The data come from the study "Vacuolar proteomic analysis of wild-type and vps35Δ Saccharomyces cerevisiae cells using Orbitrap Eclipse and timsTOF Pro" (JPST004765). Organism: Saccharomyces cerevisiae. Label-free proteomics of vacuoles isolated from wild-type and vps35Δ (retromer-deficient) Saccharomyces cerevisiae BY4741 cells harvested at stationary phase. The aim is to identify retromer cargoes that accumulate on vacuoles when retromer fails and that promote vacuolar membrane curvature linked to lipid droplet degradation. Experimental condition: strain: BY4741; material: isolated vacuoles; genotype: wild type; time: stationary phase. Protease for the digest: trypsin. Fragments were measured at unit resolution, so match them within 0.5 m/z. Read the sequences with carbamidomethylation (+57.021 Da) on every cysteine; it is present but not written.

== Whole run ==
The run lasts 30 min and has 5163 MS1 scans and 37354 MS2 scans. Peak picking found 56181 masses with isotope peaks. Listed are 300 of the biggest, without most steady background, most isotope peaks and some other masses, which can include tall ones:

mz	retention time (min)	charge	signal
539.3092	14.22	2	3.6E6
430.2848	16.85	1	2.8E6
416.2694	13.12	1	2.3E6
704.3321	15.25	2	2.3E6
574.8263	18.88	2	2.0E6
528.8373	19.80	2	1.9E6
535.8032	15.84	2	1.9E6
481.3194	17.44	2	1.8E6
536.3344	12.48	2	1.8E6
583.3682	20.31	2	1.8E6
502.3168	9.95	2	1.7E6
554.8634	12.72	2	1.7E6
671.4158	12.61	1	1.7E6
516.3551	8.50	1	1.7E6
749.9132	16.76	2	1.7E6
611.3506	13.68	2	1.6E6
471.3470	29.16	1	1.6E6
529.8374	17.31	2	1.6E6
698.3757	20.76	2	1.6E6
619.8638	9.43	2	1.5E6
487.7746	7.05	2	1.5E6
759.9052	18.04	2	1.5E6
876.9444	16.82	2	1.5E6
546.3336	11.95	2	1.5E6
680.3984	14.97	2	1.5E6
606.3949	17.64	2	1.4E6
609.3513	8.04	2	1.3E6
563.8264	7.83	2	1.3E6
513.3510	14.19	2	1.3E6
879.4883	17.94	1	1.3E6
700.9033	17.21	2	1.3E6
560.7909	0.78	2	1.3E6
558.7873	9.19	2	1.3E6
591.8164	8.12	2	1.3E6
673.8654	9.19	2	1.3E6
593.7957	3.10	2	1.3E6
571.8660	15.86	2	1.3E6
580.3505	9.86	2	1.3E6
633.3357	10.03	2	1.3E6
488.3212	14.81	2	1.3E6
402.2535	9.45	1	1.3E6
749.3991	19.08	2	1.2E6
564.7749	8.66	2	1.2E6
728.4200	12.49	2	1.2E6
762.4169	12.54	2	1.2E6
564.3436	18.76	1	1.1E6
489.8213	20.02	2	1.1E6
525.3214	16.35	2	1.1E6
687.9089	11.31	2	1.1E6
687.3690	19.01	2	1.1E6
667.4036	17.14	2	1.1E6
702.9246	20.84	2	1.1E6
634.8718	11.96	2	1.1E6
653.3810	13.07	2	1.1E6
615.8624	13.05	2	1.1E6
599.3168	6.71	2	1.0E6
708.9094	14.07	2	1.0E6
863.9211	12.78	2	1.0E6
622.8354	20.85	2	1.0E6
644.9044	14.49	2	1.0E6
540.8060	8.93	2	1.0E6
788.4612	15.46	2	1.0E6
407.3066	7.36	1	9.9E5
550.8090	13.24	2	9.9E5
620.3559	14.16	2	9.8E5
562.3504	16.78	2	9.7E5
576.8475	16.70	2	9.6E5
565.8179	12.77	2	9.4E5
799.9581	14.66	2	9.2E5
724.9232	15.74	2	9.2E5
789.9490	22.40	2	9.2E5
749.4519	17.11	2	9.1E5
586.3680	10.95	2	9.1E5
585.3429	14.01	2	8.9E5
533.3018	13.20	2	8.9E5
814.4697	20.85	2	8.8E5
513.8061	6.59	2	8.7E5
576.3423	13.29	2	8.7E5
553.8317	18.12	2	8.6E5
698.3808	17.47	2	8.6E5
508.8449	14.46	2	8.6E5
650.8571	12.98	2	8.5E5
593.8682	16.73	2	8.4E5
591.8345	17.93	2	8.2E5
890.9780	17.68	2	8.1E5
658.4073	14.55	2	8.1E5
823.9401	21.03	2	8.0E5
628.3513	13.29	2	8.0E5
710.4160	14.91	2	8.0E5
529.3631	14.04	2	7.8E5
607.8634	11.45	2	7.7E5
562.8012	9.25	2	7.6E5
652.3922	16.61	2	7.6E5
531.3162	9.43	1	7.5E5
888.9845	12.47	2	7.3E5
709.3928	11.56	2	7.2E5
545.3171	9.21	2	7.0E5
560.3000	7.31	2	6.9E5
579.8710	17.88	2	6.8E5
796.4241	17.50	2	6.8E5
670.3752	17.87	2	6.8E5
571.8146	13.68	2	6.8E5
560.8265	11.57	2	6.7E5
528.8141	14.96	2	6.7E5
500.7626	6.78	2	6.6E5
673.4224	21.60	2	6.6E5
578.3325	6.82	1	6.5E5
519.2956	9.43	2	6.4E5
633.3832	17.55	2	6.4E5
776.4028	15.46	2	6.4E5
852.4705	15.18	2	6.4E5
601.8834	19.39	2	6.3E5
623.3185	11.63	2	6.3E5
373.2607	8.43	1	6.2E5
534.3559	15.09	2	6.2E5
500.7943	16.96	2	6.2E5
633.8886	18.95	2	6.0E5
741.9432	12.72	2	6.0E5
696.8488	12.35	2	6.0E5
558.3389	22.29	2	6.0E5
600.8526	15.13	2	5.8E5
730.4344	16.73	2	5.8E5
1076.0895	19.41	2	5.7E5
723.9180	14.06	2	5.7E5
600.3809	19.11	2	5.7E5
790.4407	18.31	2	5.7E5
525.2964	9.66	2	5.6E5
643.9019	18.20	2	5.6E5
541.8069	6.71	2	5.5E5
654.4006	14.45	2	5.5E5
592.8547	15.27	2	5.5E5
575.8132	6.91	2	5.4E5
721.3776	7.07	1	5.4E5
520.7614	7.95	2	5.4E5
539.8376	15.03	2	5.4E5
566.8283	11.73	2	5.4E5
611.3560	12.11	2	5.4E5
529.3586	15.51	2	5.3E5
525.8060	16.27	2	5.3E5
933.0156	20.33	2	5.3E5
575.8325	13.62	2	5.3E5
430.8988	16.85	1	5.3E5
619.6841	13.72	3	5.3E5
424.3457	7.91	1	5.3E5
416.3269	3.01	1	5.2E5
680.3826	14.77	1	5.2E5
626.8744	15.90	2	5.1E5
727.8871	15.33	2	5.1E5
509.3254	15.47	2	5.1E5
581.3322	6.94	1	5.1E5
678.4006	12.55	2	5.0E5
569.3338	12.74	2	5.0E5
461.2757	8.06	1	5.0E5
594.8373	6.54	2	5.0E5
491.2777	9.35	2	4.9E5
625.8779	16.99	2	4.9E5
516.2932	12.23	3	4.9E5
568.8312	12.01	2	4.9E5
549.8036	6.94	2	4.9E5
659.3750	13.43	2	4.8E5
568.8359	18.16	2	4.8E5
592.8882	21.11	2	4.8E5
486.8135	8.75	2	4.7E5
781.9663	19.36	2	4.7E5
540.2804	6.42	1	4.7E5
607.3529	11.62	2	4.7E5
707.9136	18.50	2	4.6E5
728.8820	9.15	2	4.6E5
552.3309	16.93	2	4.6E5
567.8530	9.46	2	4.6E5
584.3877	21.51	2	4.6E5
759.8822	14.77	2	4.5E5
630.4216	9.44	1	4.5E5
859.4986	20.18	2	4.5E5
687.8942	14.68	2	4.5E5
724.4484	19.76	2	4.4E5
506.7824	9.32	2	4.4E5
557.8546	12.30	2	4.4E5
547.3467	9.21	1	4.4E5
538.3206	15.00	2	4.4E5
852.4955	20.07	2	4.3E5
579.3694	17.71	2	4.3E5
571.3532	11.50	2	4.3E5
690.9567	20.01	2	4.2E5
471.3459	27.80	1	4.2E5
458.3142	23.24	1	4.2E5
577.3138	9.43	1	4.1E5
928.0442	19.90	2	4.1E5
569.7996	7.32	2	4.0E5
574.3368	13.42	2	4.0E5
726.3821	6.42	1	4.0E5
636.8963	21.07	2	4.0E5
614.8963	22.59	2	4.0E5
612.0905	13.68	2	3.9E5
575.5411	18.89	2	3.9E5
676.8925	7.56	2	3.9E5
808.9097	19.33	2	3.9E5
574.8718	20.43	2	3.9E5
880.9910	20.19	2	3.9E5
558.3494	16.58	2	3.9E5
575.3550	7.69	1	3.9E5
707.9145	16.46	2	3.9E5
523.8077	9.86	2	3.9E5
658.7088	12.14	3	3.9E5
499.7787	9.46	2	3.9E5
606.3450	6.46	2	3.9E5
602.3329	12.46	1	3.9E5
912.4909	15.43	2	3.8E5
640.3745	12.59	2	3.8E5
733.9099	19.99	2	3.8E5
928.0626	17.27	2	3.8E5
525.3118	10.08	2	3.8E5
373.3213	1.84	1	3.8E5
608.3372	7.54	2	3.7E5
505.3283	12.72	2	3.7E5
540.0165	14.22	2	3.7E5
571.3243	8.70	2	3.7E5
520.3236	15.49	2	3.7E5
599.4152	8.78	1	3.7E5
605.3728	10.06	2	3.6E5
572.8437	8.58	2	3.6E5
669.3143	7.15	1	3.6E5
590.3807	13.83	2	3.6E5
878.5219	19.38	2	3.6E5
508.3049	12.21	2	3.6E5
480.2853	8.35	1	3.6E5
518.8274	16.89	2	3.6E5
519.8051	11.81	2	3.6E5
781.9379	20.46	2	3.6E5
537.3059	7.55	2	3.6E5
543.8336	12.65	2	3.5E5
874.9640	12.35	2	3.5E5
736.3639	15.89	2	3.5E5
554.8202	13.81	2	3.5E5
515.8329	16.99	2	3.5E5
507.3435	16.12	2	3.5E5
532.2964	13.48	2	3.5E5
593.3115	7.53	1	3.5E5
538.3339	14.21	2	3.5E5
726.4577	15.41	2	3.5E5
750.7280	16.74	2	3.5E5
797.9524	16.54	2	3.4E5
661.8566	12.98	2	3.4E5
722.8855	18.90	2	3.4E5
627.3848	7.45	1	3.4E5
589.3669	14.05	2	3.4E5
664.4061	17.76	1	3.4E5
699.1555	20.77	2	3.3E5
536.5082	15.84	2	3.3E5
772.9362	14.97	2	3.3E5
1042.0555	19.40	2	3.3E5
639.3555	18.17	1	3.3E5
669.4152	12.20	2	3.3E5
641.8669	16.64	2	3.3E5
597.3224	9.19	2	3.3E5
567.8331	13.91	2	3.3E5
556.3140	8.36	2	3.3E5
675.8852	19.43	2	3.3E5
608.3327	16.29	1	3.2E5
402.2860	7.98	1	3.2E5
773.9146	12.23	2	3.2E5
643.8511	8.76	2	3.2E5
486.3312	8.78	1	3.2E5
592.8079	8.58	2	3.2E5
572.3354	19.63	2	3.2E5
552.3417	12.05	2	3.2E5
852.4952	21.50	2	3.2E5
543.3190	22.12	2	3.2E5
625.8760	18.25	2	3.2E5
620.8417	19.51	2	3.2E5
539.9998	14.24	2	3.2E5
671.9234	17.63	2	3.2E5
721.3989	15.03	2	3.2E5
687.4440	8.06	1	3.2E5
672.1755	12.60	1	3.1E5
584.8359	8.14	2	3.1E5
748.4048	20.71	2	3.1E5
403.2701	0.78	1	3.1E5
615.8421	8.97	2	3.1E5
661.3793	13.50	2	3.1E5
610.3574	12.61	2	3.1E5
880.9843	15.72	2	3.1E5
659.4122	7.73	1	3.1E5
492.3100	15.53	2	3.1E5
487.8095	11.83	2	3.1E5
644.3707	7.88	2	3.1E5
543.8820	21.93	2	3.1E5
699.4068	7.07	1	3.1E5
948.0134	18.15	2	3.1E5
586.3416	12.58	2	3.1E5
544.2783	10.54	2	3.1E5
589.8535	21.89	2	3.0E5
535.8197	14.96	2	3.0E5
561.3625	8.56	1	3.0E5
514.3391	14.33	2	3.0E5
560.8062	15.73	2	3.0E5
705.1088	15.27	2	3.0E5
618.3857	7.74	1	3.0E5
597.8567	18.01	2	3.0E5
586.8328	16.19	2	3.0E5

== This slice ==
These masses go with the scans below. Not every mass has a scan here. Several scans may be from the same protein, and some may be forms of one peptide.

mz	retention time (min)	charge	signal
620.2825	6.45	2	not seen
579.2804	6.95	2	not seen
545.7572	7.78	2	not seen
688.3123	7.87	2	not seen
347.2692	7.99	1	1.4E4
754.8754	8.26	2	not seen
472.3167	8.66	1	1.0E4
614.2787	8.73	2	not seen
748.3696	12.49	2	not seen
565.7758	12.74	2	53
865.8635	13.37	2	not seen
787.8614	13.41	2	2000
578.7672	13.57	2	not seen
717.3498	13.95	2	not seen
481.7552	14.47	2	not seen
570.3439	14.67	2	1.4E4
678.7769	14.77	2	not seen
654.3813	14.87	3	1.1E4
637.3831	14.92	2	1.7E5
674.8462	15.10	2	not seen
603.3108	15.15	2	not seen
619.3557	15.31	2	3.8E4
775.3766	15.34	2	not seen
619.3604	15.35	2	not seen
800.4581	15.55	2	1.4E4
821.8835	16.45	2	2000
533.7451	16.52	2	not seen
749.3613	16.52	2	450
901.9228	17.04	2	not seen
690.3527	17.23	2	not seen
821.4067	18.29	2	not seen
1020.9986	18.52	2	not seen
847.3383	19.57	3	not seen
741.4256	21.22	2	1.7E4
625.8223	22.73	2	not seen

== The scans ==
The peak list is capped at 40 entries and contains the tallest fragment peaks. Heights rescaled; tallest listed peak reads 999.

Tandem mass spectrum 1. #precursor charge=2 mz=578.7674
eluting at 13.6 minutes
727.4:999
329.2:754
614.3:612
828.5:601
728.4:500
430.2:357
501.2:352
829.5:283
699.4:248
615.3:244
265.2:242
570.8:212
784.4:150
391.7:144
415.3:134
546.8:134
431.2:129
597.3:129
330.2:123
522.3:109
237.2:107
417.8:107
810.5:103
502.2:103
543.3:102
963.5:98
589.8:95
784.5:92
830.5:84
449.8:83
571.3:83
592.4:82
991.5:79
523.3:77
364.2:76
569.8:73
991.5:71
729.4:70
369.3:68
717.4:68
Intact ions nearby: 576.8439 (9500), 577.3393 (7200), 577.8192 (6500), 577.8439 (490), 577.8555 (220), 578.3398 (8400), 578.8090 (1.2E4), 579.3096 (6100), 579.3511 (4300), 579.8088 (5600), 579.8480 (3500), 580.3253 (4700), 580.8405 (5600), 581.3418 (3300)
Interpretation: DRNDLITYM[Oxidation] (99%)
Source protein: Cytochrome c isoform 2 (CYC7, P00045)
Interpreted peaks: 329.2 [y2], 430.2 [y3], 543.3 [y4], 501.2 [b4], 614.3 [b5], 727.4 [b6], 364.2 [b6++], 828.5 [b7], 991.5 [b8], 369.3 [b3-NH3], 597.3 [b5-NH3], 810.5 [b7-H2O], 699.4 [a6], 963.5 [a8], 569.8 [p-H2O++], 431.2 [y3 M+1], 502.2 [b4 M+1], 615.3 [b5 M+1], 728.4 [b6 M+1], 829.5 [b7 M+1]

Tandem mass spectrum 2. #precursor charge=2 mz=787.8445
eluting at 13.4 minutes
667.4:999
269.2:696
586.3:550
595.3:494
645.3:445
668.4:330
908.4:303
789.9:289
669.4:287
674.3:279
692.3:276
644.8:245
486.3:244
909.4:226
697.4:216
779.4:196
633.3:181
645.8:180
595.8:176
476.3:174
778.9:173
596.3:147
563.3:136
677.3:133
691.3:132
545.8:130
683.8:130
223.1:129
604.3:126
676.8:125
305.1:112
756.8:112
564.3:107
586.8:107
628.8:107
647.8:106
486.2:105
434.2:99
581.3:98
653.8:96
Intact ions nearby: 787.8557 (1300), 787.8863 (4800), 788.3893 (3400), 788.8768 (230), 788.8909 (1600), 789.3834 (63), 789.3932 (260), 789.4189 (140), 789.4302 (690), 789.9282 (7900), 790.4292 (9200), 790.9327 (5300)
Interpretation: FEQASESEPTTVSY (90%)
Source protein: Superoxide dismutase [Cu-Zn] (SOD1, P00445)
Interpreted peaks: 269.2 [y2], 667.4 [y6], 476.3 [b4], 563.3 [b5], 692.3 [b6], 779.4 [b7], 908.4 [b8], 674.3 [b6-H2O], 778.9 [p-H2O++], 668.4 [y6 M+1], 909.4 [b8 M+1]

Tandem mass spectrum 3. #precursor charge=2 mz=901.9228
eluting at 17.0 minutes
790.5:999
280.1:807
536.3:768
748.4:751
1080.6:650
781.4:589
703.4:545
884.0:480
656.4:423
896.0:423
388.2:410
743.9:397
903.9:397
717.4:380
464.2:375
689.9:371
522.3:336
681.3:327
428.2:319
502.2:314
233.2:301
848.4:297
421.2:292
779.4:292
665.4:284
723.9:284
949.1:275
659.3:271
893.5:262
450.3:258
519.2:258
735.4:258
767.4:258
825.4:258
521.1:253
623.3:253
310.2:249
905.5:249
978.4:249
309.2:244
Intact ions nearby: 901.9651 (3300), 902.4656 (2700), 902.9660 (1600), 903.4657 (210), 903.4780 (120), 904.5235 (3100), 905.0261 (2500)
Interpretation: CFLDSTTSTSGPVFQR (99%)
Source protein: Uncharacterized protein YMR160W (YMR160W, Q03823)
Interpreted peaks: 450.3 [y3], 703.4 [y6], 790.5 [y7], 978.4 [y9], 748.4 [y14++], 421.2 [b3], 536.3 [b4], 623.3 [b5], 825.4 [b7], 519.2 [b4-NH3], 280.1 [a2]

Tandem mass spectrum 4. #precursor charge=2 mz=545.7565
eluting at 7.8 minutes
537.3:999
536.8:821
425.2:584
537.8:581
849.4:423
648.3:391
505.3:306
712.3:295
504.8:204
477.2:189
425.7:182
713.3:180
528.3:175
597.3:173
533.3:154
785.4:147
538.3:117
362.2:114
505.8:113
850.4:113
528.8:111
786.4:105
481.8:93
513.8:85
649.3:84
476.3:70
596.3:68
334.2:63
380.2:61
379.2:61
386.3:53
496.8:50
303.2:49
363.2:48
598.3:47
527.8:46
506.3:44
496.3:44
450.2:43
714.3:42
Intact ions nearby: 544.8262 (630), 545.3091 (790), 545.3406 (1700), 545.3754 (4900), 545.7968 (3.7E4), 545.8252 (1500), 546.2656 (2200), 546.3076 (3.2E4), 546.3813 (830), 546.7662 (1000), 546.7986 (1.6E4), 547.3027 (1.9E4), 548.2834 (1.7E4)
Interpretation: QIHDFM[Oxidation]QR (99%)
Source protein: Monoglyceride lipase (YJU3, P28321)
Interpreted peaks: 303.2 [y2], 450.2 [y3], 597.3 [y4], 712.3 [y5], 849.4 [y6], 425.2 [y6++], 481.8 [y7++], 379.2 [b3], 362.2 [b3-NH3], 476.3 [b4-H2O], 477.2 [b4-NH3], 536.8 [p-H2O++], 598.3 [y4 M+1], 850.4 [y6 M+1]

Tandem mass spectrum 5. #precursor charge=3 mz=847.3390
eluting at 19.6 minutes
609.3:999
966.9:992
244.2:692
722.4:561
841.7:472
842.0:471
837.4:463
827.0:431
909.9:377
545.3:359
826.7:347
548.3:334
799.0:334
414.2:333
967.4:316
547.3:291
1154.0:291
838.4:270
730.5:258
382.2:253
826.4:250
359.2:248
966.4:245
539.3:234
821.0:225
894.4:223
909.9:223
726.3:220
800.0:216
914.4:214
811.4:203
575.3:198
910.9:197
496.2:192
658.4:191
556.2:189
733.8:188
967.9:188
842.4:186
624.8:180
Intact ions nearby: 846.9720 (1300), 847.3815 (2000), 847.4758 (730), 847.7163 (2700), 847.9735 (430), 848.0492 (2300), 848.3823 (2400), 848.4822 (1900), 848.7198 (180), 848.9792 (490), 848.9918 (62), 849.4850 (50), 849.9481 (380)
Interpretation: M[Oxidation]SM[Oxidation]NLIDGFDCFYSTDDHDPK (99%)
Source protein: Vacuolar v-SNARE NYV1 (NYV1, Q12255)
Interpreted peaks: 244.2 [y2], 359.2 [y3], 726.3 [y6], 414.2 [y7++], 914.4 [y8], 539.3 [y9++], 909.9 [y15++], 966.4 [y16++], 382.2 [b3], 609.3 [b5], 722.4 [b6], 837.4 [b7], 894.4 [b8], 496.2 [b4 or y4], 841.7 [p-H2O+++], 838.4 [b7 M+1]

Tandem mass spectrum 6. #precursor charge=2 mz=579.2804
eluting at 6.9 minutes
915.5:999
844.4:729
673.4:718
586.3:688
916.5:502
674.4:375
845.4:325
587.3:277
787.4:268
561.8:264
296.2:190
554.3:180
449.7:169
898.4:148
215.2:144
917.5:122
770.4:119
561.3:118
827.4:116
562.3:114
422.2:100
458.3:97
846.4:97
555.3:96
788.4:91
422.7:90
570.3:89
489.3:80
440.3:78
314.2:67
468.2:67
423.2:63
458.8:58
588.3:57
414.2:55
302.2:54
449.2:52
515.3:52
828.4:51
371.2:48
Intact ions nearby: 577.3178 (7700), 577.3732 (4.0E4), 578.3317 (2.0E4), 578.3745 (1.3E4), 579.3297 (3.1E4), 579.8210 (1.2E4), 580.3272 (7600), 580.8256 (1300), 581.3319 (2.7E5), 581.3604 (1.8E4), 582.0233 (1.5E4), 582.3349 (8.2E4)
Interpretation: EIAGNSPNAER (99%)
Source protein: Superoxide dismutase [Cu-Zn] (SOD1, P00445)
Interpreted peaks: 489.3 [y4], 586.3 [y5], 673.4 [y6], 787.4 [y7], 844.4 [y8], 422.7 [y8++], 915.5 [y9], 458.3 [y9++], 314.2 [b3], 371.2 [b4], 770.4 [y7-NH3], 827.4 [y8-NH3], 898.4 [y9-NH3], 449.2 [y9-H2O++], 296.2 [b3-H2O], 468.2 [b5-NH3], 554.3 [b6-H2O], 215.2 [a2], 570.3 [p-H2O++], 587.3 [y5 M+1], 674.4 [y6 M+1], 788.4 [y7 M+1], 828.4 [y8-NH3 M+1], 845.4 [y8 M+1], 916.5 [y9 M+1]

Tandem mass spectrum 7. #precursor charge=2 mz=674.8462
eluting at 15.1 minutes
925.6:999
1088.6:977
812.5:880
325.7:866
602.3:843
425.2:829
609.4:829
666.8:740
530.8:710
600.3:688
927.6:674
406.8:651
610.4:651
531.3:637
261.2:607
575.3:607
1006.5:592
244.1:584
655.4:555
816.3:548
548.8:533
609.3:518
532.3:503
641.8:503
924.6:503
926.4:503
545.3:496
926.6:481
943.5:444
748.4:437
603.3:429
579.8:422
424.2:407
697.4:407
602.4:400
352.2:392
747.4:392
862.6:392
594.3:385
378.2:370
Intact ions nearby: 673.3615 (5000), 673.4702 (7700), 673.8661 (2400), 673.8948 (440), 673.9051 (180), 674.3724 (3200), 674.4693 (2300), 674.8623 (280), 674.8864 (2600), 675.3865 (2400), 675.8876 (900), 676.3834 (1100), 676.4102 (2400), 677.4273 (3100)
Interpretation: SGSDRVPLIYQN (99%)
Source protein: Nitrogen permease regulator 3 (NPR3, P38742)
Interpreted peaks: 261.2 [y2], 424.2 [y3], 747.4 [y6], 602.3 [b6], 812.5 [b8], 925.6 [b9], 1088.6 [b10], 926.4 [b9 M+1]

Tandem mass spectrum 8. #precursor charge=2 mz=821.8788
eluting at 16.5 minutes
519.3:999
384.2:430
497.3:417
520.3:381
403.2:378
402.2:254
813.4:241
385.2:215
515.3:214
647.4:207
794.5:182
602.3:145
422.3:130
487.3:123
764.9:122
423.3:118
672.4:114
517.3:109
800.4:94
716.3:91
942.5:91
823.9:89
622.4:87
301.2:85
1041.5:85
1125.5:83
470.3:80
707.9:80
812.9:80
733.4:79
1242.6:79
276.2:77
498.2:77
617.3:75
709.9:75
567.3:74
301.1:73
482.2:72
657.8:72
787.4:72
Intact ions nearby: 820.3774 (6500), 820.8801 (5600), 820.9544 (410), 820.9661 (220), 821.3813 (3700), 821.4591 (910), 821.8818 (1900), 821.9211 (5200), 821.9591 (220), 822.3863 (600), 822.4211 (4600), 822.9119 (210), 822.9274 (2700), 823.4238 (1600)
Interpretation: NGETISSCFQPFQK (99%)
Source protein: Vacuolar v-SNARE NYV1 (NYV1, Q12255)
Interpreted peaks: 422.3 [y3], 519.3 [y4], 647.4 [y5], 794.5 [y6], 1041.5 [y8], 764.9 [y13++], 301.2 [b3], 402.2 [b4], 515.3 [b5], 602.3 [b6], 384.2 [b4-H2O], 497.3 [b5-H2O], 672.4 [b7-NH3], 487.3 [a5], 812.9 [p-H2O++], 520.3 [y4 M+1]

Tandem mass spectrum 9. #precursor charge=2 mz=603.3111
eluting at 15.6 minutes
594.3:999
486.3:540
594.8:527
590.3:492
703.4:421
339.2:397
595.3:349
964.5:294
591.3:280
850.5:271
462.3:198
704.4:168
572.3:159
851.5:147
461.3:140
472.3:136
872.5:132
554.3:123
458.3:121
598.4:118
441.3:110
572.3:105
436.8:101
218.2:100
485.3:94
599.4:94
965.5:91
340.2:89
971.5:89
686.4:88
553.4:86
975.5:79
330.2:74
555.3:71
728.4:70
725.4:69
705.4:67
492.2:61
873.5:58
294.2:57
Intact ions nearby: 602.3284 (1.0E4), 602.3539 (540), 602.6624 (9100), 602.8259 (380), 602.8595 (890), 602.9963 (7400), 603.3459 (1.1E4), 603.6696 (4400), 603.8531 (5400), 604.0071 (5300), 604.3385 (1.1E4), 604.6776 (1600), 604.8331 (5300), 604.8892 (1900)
Interpretation: QINFLENEAK (99%)
Source protein: Uncharacterized protein YMR160W (YMR160W, Q03823)
Interpreted peaks: 218.2 [y2], 461.3 [y4], 590.3 [y5], 703.4 [y6], 850.5 [y7], 964.5 [y8], 330.2 [y3-NH3], 572.3 [y5-H2O], 686.4 [y6-NH3], 339.2 [b3-NH3], 485.3 [b4-H2O], 486.3 [b4-NH3], 598.4 [b5-H2O], 728.4 [b6-NH3], 971.5 [b8-NH3], 594.3 [p-H2O++], 704.4 [y6 M+1], 851.5 [y7 M+1], 965.5 [y8 M+1]

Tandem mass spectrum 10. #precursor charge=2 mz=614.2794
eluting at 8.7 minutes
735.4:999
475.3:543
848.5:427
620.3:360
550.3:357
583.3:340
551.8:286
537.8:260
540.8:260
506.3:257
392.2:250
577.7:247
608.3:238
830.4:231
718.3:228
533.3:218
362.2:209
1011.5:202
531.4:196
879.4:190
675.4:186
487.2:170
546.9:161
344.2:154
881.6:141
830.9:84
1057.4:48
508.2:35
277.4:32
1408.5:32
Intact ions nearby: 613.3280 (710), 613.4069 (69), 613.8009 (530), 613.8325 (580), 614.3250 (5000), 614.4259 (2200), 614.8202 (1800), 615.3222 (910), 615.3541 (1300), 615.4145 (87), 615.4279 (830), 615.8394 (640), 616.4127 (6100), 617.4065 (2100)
Interpretation: ESYLDSGTNNK (99%)
Source protein: Nitrogen permease regulator 3 (NPR3, P38742)
Interpreted peaks: 533.3 [y5], 620.3 [y6], 735.4 [y7], 848.5 [y8], 1011.5 [y9], 506.3 [y9++], 608.3 [b5], 718.3 [y7-NH3], 830.4 [y8-H2O], 540.8 [y10-H2O++], 362.2 [b3-H2O], 475.3 [b4-H2O]

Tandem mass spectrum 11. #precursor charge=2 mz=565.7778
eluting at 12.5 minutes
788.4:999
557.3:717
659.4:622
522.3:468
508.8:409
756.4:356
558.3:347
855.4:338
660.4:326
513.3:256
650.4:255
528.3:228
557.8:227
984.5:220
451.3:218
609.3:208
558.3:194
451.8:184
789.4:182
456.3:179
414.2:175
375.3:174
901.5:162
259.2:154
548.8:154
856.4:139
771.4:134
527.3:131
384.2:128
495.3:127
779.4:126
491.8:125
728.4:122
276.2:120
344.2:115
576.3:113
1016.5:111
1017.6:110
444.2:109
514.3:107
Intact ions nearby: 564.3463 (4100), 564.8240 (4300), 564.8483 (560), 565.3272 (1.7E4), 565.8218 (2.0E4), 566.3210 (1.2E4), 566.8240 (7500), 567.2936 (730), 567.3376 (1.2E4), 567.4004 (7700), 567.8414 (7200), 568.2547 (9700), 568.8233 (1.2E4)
Interpretation: NDLEHFVEK (99%)
Source protein: Monoglyceride lipase (YJU3, P28321)
Interpreted peaks: 276.2 [y2], 375.3 [y3], 522.3 [y4], 659.4 [y5], 788.4 [y6], 901.5 [y7], 451.3 [y7++], 1016.5 [y8], 508.8 [y8++], 609.3 [b5], 756.4 [b6], 855.4 [b7], 984.5 [b8], 259.2 [y2-NH3], 771.4 [y6-NH3], 444.2 [a4], 728.4 [a6], 660.4 [y5 M+1], 789.4 [y6 M+1], 856.4 [b7 M+1]

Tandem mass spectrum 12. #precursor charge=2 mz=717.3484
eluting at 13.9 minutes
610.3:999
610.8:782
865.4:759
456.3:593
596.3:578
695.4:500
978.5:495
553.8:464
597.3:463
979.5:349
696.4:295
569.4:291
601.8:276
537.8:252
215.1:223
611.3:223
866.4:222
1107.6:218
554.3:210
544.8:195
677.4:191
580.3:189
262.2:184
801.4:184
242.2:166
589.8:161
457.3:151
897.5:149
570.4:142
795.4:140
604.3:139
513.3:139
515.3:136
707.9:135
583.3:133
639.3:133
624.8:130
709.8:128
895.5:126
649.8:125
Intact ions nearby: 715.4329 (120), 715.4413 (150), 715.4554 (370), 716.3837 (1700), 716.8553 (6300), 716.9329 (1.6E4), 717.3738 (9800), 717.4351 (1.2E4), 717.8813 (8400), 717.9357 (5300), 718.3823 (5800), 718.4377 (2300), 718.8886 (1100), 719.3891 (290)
Interpretation: DVIQIM[Oxidation]NDNIDK (99%)
Source protein: Vacuolar v-SNARE NYV1 (NYV1, Q12255)
Interpreted peaks: 262.2 [y2], 604.3 [y5], 865.4 [y7], 978.5 [y8], 553.8 [y9++], 610.3 [y10++], 215.1 [b2], 456.3 [b4], 569.4 [b5], 544.8 [y9-H2O++], 457.3 [b4 M+1], 570.4 [b5 M+1], 866.4 [y7 M+1], 979.5 [y8 M+1]

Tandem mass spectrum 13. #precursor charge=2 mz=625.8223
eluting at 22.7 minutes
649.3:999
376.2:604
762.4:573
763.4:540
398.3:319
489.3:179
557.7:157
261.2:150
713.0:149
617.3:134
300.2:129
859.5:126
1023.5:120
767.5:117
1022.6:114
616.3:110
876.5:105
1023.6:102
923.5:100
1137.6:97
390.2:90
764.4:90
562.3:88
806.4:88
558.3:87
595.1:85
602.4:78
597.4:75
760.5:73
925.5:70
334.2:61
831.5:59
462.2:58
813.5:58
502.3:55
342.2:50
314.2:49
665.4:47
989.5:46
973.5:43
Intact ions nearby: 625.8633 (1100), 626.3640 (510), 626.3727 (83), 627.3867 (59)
Interpretation: IDFLLSDWNK (99%)
Source protein: Pre-mRNA-splicing helicase BRR2 (BRR2, P32639)
Interpreted peaks: 261.2 [y2], 562.3 [y4], 649.3 [y5], 762.4 [y6], 1022.6 [y8], 1137.6 [y9], 376.2 [b3], 489.3 [b4], 602.4 [b5], 973.5 [b8-NH3]

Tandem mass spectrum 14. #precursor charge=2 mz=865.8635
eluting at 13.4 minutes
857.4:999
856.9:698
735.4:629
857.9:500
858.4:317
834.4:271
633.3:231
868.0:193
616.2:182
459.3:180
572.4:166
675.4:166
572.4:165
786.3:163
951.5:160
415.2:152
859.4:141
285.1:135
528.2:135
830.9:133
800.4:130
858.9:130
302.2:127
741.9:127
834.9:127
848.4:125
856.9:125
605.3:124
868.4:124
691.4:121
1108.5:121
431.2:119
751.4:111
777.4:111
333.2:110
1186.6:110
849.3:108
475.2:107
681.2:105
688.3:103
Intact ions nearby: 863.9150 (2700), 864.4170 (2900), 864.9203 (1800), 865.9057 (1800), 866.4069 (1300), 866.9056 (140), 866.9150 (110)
Interpretation: WDEDSM[Oxidation]SEYLTNPK (99%)
Source protein: Cytochrome c isoform 2 (CYC7, P00045)
Interpreted peaks: 459.3 [y4], 572.4 [y5], 735.4 [y6], 951.5 [y8], 302.2 [b2], 431.2 [b3], 633.3 [b5], 528.2 [b4-H2O], 605.3 [a5], 856.9 [p-H2O++]

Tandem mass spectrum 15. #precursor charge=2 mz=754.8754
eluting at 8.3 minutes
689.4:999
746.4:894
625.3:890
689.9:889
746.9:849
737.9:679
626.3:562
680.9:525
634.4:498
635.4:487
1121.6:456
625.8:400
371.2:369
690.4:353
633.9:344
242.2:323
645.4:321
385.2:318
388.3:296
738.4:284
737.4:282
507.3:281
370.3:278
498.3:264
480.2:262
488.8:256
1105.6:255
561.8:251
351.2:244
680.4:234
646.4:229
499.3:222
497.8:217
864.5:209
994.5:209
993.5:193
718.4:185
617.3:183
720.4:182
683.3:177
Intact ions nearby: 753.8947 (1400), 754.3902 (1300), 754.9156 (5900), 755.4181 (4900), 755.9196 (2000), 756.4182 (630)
Interpretation: QLQHQTQEQQQI (99%)
Source protein: Uncharacterized protein YMR160W (YMR160W, Q03823)
Interpreted peaks: 388.3 [y3], 645.4 [y5], 634.4 [y10++], 242.2 [b2], 370.3 [b3], 507.3 [b4], 864.5 [b7], 993.5 [b8], 1121.6 [b9], 689.4 [b11++], 371.2 [y3-NH3], 498.3 [y4-H2O], 617.3 [b5-H2O], 718.4 [b6-H2O], 625.3 [b10++ or y10-H2O++]

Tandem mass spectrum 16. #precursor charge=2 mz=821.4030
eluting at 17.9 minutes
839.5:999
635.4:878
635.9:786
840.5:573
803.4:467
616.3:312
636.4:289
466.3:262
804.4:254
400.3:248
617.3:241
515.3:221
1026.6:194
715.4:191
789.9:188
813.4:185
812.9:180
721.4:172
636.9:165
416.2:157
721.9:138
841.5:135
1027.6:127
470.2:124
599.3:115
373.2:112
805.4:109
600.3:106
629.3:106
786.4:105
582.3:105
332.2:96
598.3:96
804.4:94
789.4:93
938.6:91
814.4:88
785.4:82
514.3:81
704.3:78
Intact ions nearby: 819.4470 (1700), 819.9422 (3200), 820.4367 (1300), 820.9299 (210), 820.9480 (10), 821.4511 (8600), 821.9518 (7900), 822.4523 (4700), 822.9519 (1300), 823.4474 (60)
Interpretation: LGSDPM[Oxidation]SVPLYGSFR (99%)
Source protein: Monoglyceride lipase (YJU3, P28321)
Interpreted peaks: 466.3 [y4], 629.3 [y5], 839.5 [y7], 938.6 [y8], 635.4 [y11++], 373.2 [b4], 470.2 [b5], 617.3 [b6], 704.3 [b7], 803.4 [b8], 599.3 [b6-H2O], 785.4 [b8-H2O], 804.4 [b8 M+1], 840.5 [y7 M+1]

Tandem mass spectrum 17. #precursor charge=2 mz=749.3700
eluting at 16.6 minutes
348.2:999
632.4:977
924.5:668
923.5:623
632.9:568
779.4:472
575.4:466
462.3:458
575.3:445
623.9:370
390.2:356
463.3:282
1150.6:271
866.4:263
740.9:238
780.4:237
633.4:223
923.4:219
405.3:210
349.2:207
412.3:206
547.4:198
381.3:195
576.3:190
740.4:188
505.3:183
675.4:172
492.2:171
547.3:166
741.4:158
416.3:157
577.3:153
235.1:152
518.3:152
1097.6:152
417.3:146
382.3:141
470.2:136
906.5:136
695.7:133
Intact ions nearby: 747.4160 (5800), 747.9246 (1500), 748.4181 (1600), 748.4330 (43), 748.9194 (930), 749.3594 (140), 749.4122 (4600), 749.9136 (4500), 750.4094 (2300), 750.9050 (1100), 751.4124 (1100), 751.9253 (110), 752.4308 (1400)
Interpretation: YALGGLGSGFANNEK (99%)
Source protein: Multifunctional protein URA2 (URA2, P07259)
Interpreted peaks: 390.2 [y3], 779.4 [y7], 866.4 [y8], 923.5 [y9], 1150.6 [y12], 235.1 [b2], 348.2 [b3], 405.3 [b4], 462.3 [b5], 632.4 [b7], 381.3 [y7-H2O++], 547.3 [y11++ or a6], 575.3 [y5 or b6], 906.5 [y9-NH3 or b10-NH3], 740.4 [p-H2O++], 780.4 [y7 M+1]

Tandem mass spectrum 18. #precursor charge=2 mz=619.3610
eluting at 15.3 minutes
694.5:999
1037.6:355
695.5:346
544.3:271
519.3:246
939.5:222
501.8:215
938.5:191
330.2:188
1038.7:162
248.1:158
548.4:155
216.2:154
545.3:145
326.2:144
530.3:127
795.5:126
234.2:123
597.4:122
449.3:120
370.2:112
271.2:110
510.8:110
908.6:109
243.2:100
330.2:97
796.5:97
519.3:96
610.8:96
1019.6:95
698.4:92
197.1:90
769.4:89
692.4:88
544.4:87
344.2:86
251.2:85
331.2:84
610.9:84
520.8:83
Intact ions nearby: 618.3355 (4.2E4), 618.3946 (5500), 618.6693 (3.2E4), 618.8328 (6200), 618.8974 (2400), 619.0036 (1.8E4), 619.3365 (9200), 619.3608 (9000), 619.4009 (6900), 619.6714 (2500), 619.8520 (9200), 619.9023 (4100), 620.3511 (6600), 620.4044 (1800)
Interpretation: SIELTPHIISK (99%)
Source protein: Multifunctional protein URA2 (URA2, P07259)
Interpreted peaks: 234.2 [y2], 597.4 [y5], 694.5 [y6], 795.5 [y7], 908.6 [y8], 1037.6 [y9], 519.3 [y9++], 330.2 [b3], 544.3 [b5], 216.2 [y2-H2O], 1019.6 [y9-H2O], 695.5 [y6 M+1], 1038.7 [y9 M+1]

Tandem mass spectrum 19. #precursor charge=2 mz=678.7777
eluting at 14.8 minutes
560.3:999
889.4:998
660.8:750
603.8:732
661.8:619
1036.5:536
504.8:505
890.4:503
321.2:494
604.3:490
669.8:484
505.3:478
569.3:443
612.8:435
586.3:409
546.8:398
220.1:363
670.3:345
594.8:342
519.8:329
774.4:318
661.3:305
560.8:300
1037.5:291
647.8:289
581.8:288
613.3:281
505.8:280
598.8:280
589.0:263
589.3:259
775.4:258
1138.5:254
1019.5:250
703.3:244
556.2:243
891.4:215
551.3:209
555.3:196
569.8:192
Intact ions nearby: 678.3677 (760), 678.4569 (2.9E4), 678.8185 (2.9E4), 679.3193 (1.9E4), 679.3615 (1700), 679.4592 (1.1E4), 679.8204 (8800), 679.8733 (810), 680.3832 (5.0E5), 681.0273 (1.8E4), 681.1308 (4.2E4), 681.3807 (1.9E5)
Interpretation: FWDHSTDFTSN (99%)
Source protein: Uncharacterized protein YMR160W (YMR160W, Q03823)
Interpreted peaks: 220.1 [y2], 321.2 [y3], 586.3 [b4], 774.4 [b6], 889.4 [b7], 1036.5 [b8], 612.8 [b10++], 1019.5 [b8-NH3], 669.8 [p-H2O++], 890.4 [b7 M+1], 1037.5 [b8 M+1]

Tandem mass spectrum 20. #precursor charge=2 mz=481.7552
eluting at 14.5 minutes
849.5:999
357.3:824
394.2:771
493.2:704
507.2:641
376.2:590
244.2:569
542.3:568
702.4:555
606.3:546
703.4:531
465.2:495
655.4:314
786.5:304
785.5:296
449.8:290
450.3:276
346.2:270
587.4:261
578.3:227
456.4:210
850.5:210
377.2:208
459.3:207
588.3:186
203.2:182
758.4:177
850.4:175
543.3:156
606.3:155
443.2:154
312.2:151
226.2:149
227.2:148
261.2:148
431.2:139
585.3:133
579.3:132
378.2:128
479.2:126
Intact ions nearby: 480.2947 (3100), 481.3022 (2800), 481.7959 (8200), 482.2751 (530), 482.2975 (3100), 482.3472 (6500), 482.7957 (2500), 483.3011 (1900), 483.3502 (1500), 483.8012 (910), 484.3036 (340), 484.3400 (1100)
Interpretation: IM[Oxidation]DMVLPK (99%)
Source protein: Vacuolar v-SNARE NYV1 (NYV1, Q12255)
Interpreted peaks: 244.2 [y2], 357.3 [y3], 456.4 [y4], 587.4 [y5], 702.4 [y6], 849.5 [y7], 261.2 [b2], 376.2 [b3], 507.2 [b4], 606.3 [b5], 226.2 [y2-H2O], 479.2 [a4], 578.3 [a5], 377.2 [b3 M+1], 850.4 [y7 M+1]

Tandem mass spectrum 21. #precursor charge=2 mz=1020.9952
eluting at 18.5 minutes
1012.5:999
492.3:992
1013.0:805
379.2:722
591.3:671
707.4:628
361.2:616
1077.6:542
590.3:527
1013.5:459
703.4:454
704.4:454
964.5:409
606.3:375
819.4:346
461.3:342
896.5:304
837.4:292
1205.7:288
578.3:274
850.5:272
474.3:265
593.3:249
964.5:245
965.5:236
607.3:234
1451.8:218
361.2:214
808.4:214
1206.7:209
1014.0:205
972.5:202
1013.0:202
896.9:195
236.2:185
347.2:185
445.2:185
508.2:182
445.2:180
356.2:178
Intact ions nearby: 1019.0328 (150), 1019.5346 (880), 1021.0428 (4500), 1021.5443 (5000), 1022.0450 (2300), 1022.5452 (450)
Against scan 9, the neutral mass is about 835.37 Da heavier. Shared peaks include that scan's y4, y5, y6, y7 and y8.
Interpretation: YSQLNTEQINFLENEAK (99%)
Source protein: Uncharacterized protein YMR160W (YMR160W, Q03823)
Interpreted peaks: 347.2 [y3], 461.3 [y4], 590.3 [y5], 703.4 [y6], 850.5 [y7], 964.5 [y8], 1077.6 [y9], 1205.7 [y10], 379.2 [b3], 492.3 [b4], 606.3 [b5], 707.4 [b6], 1451.8 [b12], 361.2 [b3-H2O], 474.3 [b4-H2O], 819.4 [b7-NH3], 578.3 [a5], 808.4 [a7], 965.5 [y8 M+1], 1206.7 [y10 M+1]

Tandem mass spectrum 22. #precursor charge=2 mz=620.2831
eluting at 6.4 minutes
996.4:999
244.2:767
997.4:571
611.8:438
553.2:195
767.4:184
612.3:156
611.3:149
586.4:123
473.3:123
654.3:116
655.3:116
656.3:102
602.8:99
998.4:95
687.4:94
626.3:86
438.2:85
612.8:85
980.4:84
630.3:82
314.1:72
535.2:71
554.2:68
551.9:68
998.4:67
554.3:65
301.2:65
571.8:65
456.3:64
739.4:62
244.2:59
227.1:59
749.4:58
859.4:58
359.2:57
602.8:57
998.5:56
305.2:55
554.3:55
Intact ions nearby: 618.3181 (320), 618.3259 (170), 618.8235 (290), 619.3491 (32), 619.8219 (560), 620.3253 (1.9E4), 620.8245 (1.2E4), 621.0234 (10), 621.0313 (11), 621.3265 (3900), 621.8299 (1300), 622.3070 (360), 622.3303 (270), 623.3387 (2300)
Interpretation: HGQDDTINDPK (99%)
Source protein: Monoglyceride lipase (YJU3, P28321)
Interpreted peaks: 244.2 [y2], 359.2 [y3], 473.3 [y4], 586.4 [y5], 687.4 [y6], 551.9 [y10++], 438.2 [b4], 553.2 [b5], 654.3 [b6], 767.4 [b7], 996.4 [b9], 227.1 [y2-NH3], 456.3 [y4-NH3], 305.2 [b3-H2O], 535.2 [b5-H2O], 749.4 [b7-H2O], 626.3 [a6], 739.4 [a7], 611.3 [p-H2O++], 554.2 [b5 M+1], 997.4 [b9 M+1]

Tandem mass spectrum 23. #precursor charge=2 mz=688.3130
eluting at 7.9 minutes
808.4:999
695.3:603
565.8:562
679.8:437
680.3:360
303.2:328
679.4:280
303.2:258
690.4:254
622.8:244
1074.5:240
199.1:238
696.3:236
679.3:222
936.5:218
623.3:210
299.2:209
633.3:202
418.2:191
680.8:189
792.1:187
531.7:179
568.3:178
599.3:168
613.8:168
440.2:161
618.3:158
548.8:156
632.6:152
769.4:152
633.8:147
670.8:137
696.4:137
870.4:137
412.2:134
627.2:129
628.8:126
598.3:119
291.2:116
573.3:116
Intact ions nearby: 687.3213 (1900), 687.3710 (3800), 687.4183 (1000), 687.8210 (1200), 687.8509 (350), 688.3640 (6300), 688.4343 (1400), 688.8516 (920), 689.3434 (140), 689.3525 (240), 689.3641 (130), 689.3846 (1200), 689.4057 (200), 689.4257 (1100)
Interpretation: MNGHQLNYDQR (99%)
Source protein: Uncharacterized protein YMR160W (YMR160W, Q03823)
Interpreted peaks: 303.2 [y2], 418.2 [y3], 695.3 [y5], 808.4 [y6], 936.5 [y7], 565.8 [y9++], 622.8 [y10++], 440.2 [b4], 568.3 [b5], 412.2 [a4], 679.4 [p-H2O++], 696.3 [y5 M+1]

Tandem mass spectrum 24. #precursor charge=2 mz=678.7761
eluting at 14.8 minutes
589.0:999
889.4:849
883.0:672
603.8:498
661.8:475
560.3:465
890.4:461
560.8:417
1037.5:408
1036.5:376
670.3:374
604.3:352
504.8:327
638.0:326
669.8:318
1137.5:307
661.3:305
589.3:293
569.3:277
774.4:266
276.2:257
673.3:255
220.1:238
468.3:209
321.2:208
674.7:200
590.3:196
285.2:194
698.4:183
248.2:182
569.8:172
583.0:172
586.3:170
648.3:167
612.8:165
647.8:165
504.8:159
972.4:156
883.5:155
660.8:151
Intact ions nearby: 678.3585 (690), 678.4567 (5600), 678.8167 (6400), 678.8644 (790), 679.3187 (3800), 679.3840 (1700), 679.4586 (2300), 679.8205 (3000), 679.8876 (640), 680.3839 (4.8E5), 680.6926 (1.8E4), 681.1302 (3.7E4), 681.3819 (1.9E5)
The same precursor as scan 19 and at about the same time. The peaks in common include scan 19's b4, b6, b7, b8, b10++, y2 and y3.
Interpretation: FWDHSTDFTSN (99%)
Source protein: Uncharacterized protein YMR160W (YMR160W, Q03823)
Interpreted peaks: 220.1 [y2], 321.2 [y3], 468.3 [y4], 586.3 [b4], 673.3 [b5], 774.4 [b6], 889.4 [b7], 1036.5 [b8], 1137.5 [b9], 612.8 [b10++], 569.3 [b9++ or b4-NH3], 669.8 [p-H2O++], 890.4 [b7 M+1]

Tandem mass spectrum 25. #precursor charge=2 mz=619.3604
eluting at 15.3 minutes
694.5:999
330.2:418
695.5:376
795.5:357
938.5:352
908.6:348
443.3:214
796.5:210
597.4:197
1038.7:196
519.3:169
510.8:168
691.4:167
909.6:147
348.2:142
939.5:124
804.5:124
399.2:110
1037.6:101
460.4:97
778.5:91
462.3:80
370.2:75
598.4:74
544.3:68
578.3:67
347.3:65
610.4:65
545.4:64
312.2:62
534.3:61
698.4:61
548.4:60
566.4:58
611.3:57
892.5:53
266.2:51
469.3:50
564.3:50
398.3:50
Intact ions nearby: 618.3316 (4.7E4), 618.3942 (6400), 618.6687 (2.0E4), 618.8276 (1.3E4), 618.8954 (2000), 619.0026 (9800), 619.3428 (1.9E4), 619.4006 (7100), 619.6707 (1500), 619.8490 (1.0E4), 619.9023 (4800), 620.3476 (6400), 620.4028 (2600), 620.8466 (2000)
The same precursor as scan 18 and at about the same time. Recurring here: that scan's b3, b5, y5, y6, y7, y8, y9 and y9++.
Interpretation: SIELTPHIISK (99%)
Source protein: Multifunctional protein URA2 (URA2, P07259)
Interpreted peaks: 347.3 [y3], 460.4 [y4], 597.4 [y5], 694.5 [y6], 795.5 [y7], 398.3 [y7++], 908.6 [y8], 1037.6 [y9], 519.3 [y9++], 330.2 [b3], 443.3 [b4], 544.3 [b5], 778.5 [b7], 312.2 [b3-H2O], 610.4 [p-H2O++], 598.4 [y5 M+1], 695.5 [y6 M+1], 796.5 [y7 M+1], 909.6 [y8 M+1]

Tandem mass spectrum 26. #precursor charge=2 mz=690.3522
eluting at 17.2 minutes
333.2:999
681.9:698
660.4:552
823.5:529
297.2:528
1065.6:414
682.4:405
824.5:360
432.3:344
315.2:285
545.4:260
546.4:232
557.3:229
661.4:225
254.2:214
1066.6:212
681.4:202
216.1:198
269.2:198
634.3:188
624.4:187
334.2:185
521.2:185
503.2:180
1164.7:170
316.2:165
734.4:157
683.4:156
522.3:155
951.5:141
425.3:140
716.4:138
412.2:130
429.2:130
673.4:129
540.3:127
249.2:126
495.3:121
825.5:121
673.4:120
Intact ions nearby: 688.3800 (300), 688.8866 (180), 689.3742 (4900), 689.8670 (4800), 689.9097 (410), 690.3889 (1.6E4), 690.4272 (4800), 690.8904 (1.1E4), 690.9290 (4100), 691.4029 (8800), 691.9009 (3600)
Interpretation: NTVNQYDLVWK (99%)
Source protein: Uncharacterized protein YMR160W (YMR160W, Q03823)
Interpreted peaks: 333.2 [y2], 432.3 [y3], 545.4 [y4], 660.4 [y5], 823.5 [y6], 951.5 [y7], 1065.6 [y8], 1164.7 [y9], 216.1 [b2], 315.2 [b3], 429.2 [b4], 557.3 [b5], 624.4 [y10-H2O++], 297.2 [b3-H2O], 412.2 [b4-NH3], 540.3 [b5-NH3], 681.4 [p-H2O++], 661.4 [y5 M+1], 824.5 [y6 M+1], 1066.6 [y8 M+1]

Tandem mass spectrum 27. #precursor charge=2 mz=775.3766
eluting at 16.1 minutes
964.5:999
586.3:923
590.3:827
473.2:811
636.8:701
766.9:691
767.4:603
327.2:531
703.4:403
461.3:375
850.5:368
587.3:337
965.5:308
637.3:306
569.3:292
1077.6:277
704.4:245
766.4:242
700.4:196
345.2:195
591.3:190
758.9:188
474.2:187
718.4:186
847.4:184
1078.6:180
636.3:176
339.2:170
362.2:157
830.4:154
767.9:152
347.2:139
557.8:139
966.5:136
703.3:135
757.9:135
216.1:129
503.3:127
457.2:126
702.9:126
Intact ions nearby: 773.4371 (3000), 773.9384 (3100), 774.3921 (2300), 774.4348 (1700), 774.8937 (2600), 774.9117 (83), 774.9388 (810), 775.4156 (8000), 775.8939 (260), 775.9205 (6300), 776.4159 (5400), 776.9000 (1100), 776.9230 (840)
Relative to scan 9, the neutral mass is about 344.13 Da heavier. Shared peaks include scan 9's y4, y5, y6, y7 and y8.
Interpretation: NTEQINFLENEAK (99%)
Source protein: Uncharacterized protein YMR160W (YMR160W, Q03823)
Interpreted peaks: 347.2 [y3], 461.3 [y4], 590.3 [y5], 703.4 [y6], 850.5 [y7], 964.5 [y8], 1077.6 [y9], 718.4 [y12++], 216.1 [b2], 345.2 [b3], 473.2 [b4], 586.3 [b5], 700.4 [b6], 847.4 [b7], 327.2 [b3-H2O], 569.3 [b5-NH3], 830.4 [b7-NH3], 766.4 [p-H2O++], 474.2 [b4 M+1], 587.3 [b5 M+1], 591.3 [y5 M+1], 965.5 [y8 M+1], 1078.6 [y9 M+1]

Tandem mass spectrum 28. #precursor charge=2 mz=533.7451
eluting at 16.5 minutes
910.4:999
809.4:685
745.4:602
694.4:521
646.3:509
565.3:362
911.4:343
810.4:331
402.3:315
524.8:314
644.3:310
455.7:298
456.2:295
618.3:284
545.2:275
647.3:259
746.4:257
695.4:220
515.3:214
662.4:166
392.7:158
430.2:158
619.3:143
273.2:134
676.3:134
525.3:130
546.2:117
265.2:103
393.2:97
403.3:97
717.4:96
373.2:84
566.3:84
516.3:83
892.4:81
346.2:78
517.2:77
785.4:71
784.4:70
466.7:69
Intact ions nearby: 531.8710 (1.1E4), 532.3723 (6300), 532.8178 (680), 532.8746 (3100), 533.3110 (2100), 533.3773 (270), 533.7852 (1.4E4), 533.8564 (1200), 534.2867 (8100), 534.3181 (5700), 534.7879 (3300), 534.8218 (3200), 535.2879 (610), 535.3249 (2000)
Interpretation: GVTDEYHVF (99%)
Source protein: Monoglyceride lipase (YJU3, P28321)
Interpreted peaks: 265.2 [y2], 402.3 [y3], 565.3 [y4], 694.4 [y5], 809.4 [y6], 910.4 [y7], 455.7 [y7++], 373.2 [b4], 676.3 [y5-H2O], 892.4 [y7-H2O], 784.4 [b7-H2O], 785.4 [b7-NH3], 524.8 [p-H2O++], 403.3 [y3 M+1], 566.3 [y4 M+1], 695.4 [y5 M+1], 810.4 [y6 M+1], 911.4 [y7 M+1]

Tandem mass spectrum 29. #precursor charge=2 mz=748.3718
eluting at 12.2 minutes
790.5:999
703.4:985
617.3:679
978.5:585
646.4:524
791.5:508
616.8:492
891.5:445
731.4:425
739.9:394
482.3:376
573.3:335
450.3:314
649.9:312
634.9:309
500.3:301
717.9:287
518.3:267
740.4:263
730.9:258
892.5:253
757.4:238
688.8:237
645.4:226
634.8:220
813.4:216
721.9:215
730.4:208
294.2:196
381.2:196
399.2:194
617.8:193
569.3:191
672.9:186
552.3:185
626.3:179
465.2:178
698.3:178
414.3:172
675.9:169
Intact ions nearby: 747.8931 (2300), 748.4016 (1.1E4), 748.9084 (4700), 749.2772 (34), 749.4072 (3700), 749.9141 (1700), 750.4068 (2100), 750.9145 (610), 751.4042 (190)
Against scan 3, this peptide measures about 307.10 Da lighter. Shared peaks include scan 3's y3, y6, y7 and y9. Shifted by that mass: that scan's b7 to 518.3 (b5 here).
Interpretation: LDSTTSTSGPVFQR (99%)
Source protein: Uncharacterized protein YMR160W (YMR160W, Q03823)
Interpreted peaks: 450.3 [y3], 646.4 [y5], 703.4 [y6], 790.5 [y7], 891.5 [y8], 978.5 [y9], 634.8 [y12++], 518.3 [b5], 399.2 [b4-H2O], 500.3 [b5-H2O], 791.5 [y7 M+1], 892.5 [y8 M+1]

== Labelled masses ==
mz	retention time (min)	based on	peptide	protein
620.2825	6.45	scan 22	HGQDDTINDPK	YJU3
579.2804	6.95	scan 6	EIAGNSPNAER	SOD1
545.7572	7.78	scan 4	QIHDFM[Oxidation]QR	YJU3
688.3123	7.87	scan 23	MNGHQLNYDQR	YMR160W
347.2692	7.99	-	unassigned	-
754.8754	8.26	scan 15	QLQHQTQEQQQI	YMR160W
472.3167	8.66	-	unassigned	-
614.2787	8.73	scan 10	ESYLDSGTNNK	NPR3
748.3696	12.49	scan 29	LDSTTSTSGPVFQR	YMR160W
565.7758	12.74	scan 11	NDLEHFVEK	YJU3
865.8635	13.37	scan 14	WDEDSM[Oxidation]SEYLTNPK	CYC7
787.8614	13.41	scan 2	FEQASESEPTTVSY	SOD1
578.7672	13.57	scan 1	DRNDLITYM[Oxidation]	CYC7
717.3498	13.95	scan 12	DVIQIM[Oxidation]NDNIDK	NYV1
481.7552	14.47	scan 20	IM[Oxidation]DMVLPK	NYV1
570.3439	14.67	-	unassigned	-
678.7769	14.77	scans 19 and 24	FWDHSTDFTSN	YMR160W
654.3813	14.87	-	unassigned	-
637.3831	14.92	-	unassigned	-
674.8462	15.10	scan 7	SGSDRVPLIYQN	NPR3
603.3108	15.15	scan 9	QINFLENEAK	YMR160W
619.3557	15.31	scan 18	SIELTPHIISK	URA2
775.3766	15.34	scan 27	NTEQINFLENEAK	YMR160W
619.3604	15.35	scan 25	SIELTPHIISK	URA2
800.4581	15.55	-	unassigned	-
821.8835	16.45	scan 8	NGETISSCFQPFQK	NYV1
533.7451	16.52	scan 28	GVTDEYHVF	YJU3
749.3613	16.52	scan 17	YALGGLGSGFANNEK	URA2
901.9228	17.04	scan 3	CFLDSTTSTSGPVFQR	YMR160W
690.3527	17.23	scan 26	NTVNQYDLVWK	YMR160W
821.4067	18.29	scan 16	LGSDPM[Oxidation]SVPLYGSFR	YJU3
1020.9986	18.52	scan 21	YSQLNTEQINFLENEAK	YMR160W
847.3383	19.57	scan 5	M[Oxidation]SM[Oxidation]NLIDGFDCFYSTDDHDPK	NYV1
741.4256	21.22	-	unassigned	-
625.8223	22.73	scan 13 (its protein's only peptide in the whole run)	IDFLLSDWNK	BRR2 (rests on one peptide)

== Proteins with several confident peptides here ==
- Scans 1 and 14: 2 peptides of Cytochrome c isoform 2 (CYC7, P00045). These scans cover residues 69-82 and 100-108 of its 113 residues.
- Scans 2 and 6: 2 peptides of Superoxide dismutase [Cu-Zn] (SOD1, P00445). These scans cover residues 20-44 of its 154 residues.
- Scans 3, 9, 15, 19, 21, 23, 24, 26, 27 and 29: 9 peptides of Uncharacterized protein YMR160W (YMR160W, Q03823). These scans cover residues 11-22, 111-127, 376-386, 614-624, 708-718 and 749-764 of its 816 residues.
- Scans 4, 11, 16, 22 and 28: 5 peptides of Monoglyceride lipase (YJU3, P28321). These scans cover residues 88-105, 199-221 and 247-257 of its 313 residues.
- Scans 5, 8, 12 and 20: 4 peptides of Vacuolar v-SNARE NYV1 (NYV1, Q12255). These scans cover residues 14-27, 50-57, 69-89 and 177-188 of its 253 residues.
- Scans 7 and 10: 2 peptides of Nitrogen permease regulator 3 (NPR3, P38742). These scans cover residues 232-242 and 883-894 of its 1146 residues.
- Scans 17, 18 and 25: 2 peptides of Multifunctional protein URA2 (URA2, P07259). These scans cover residues 601-615 and 2116-2126 of its 2214 residues.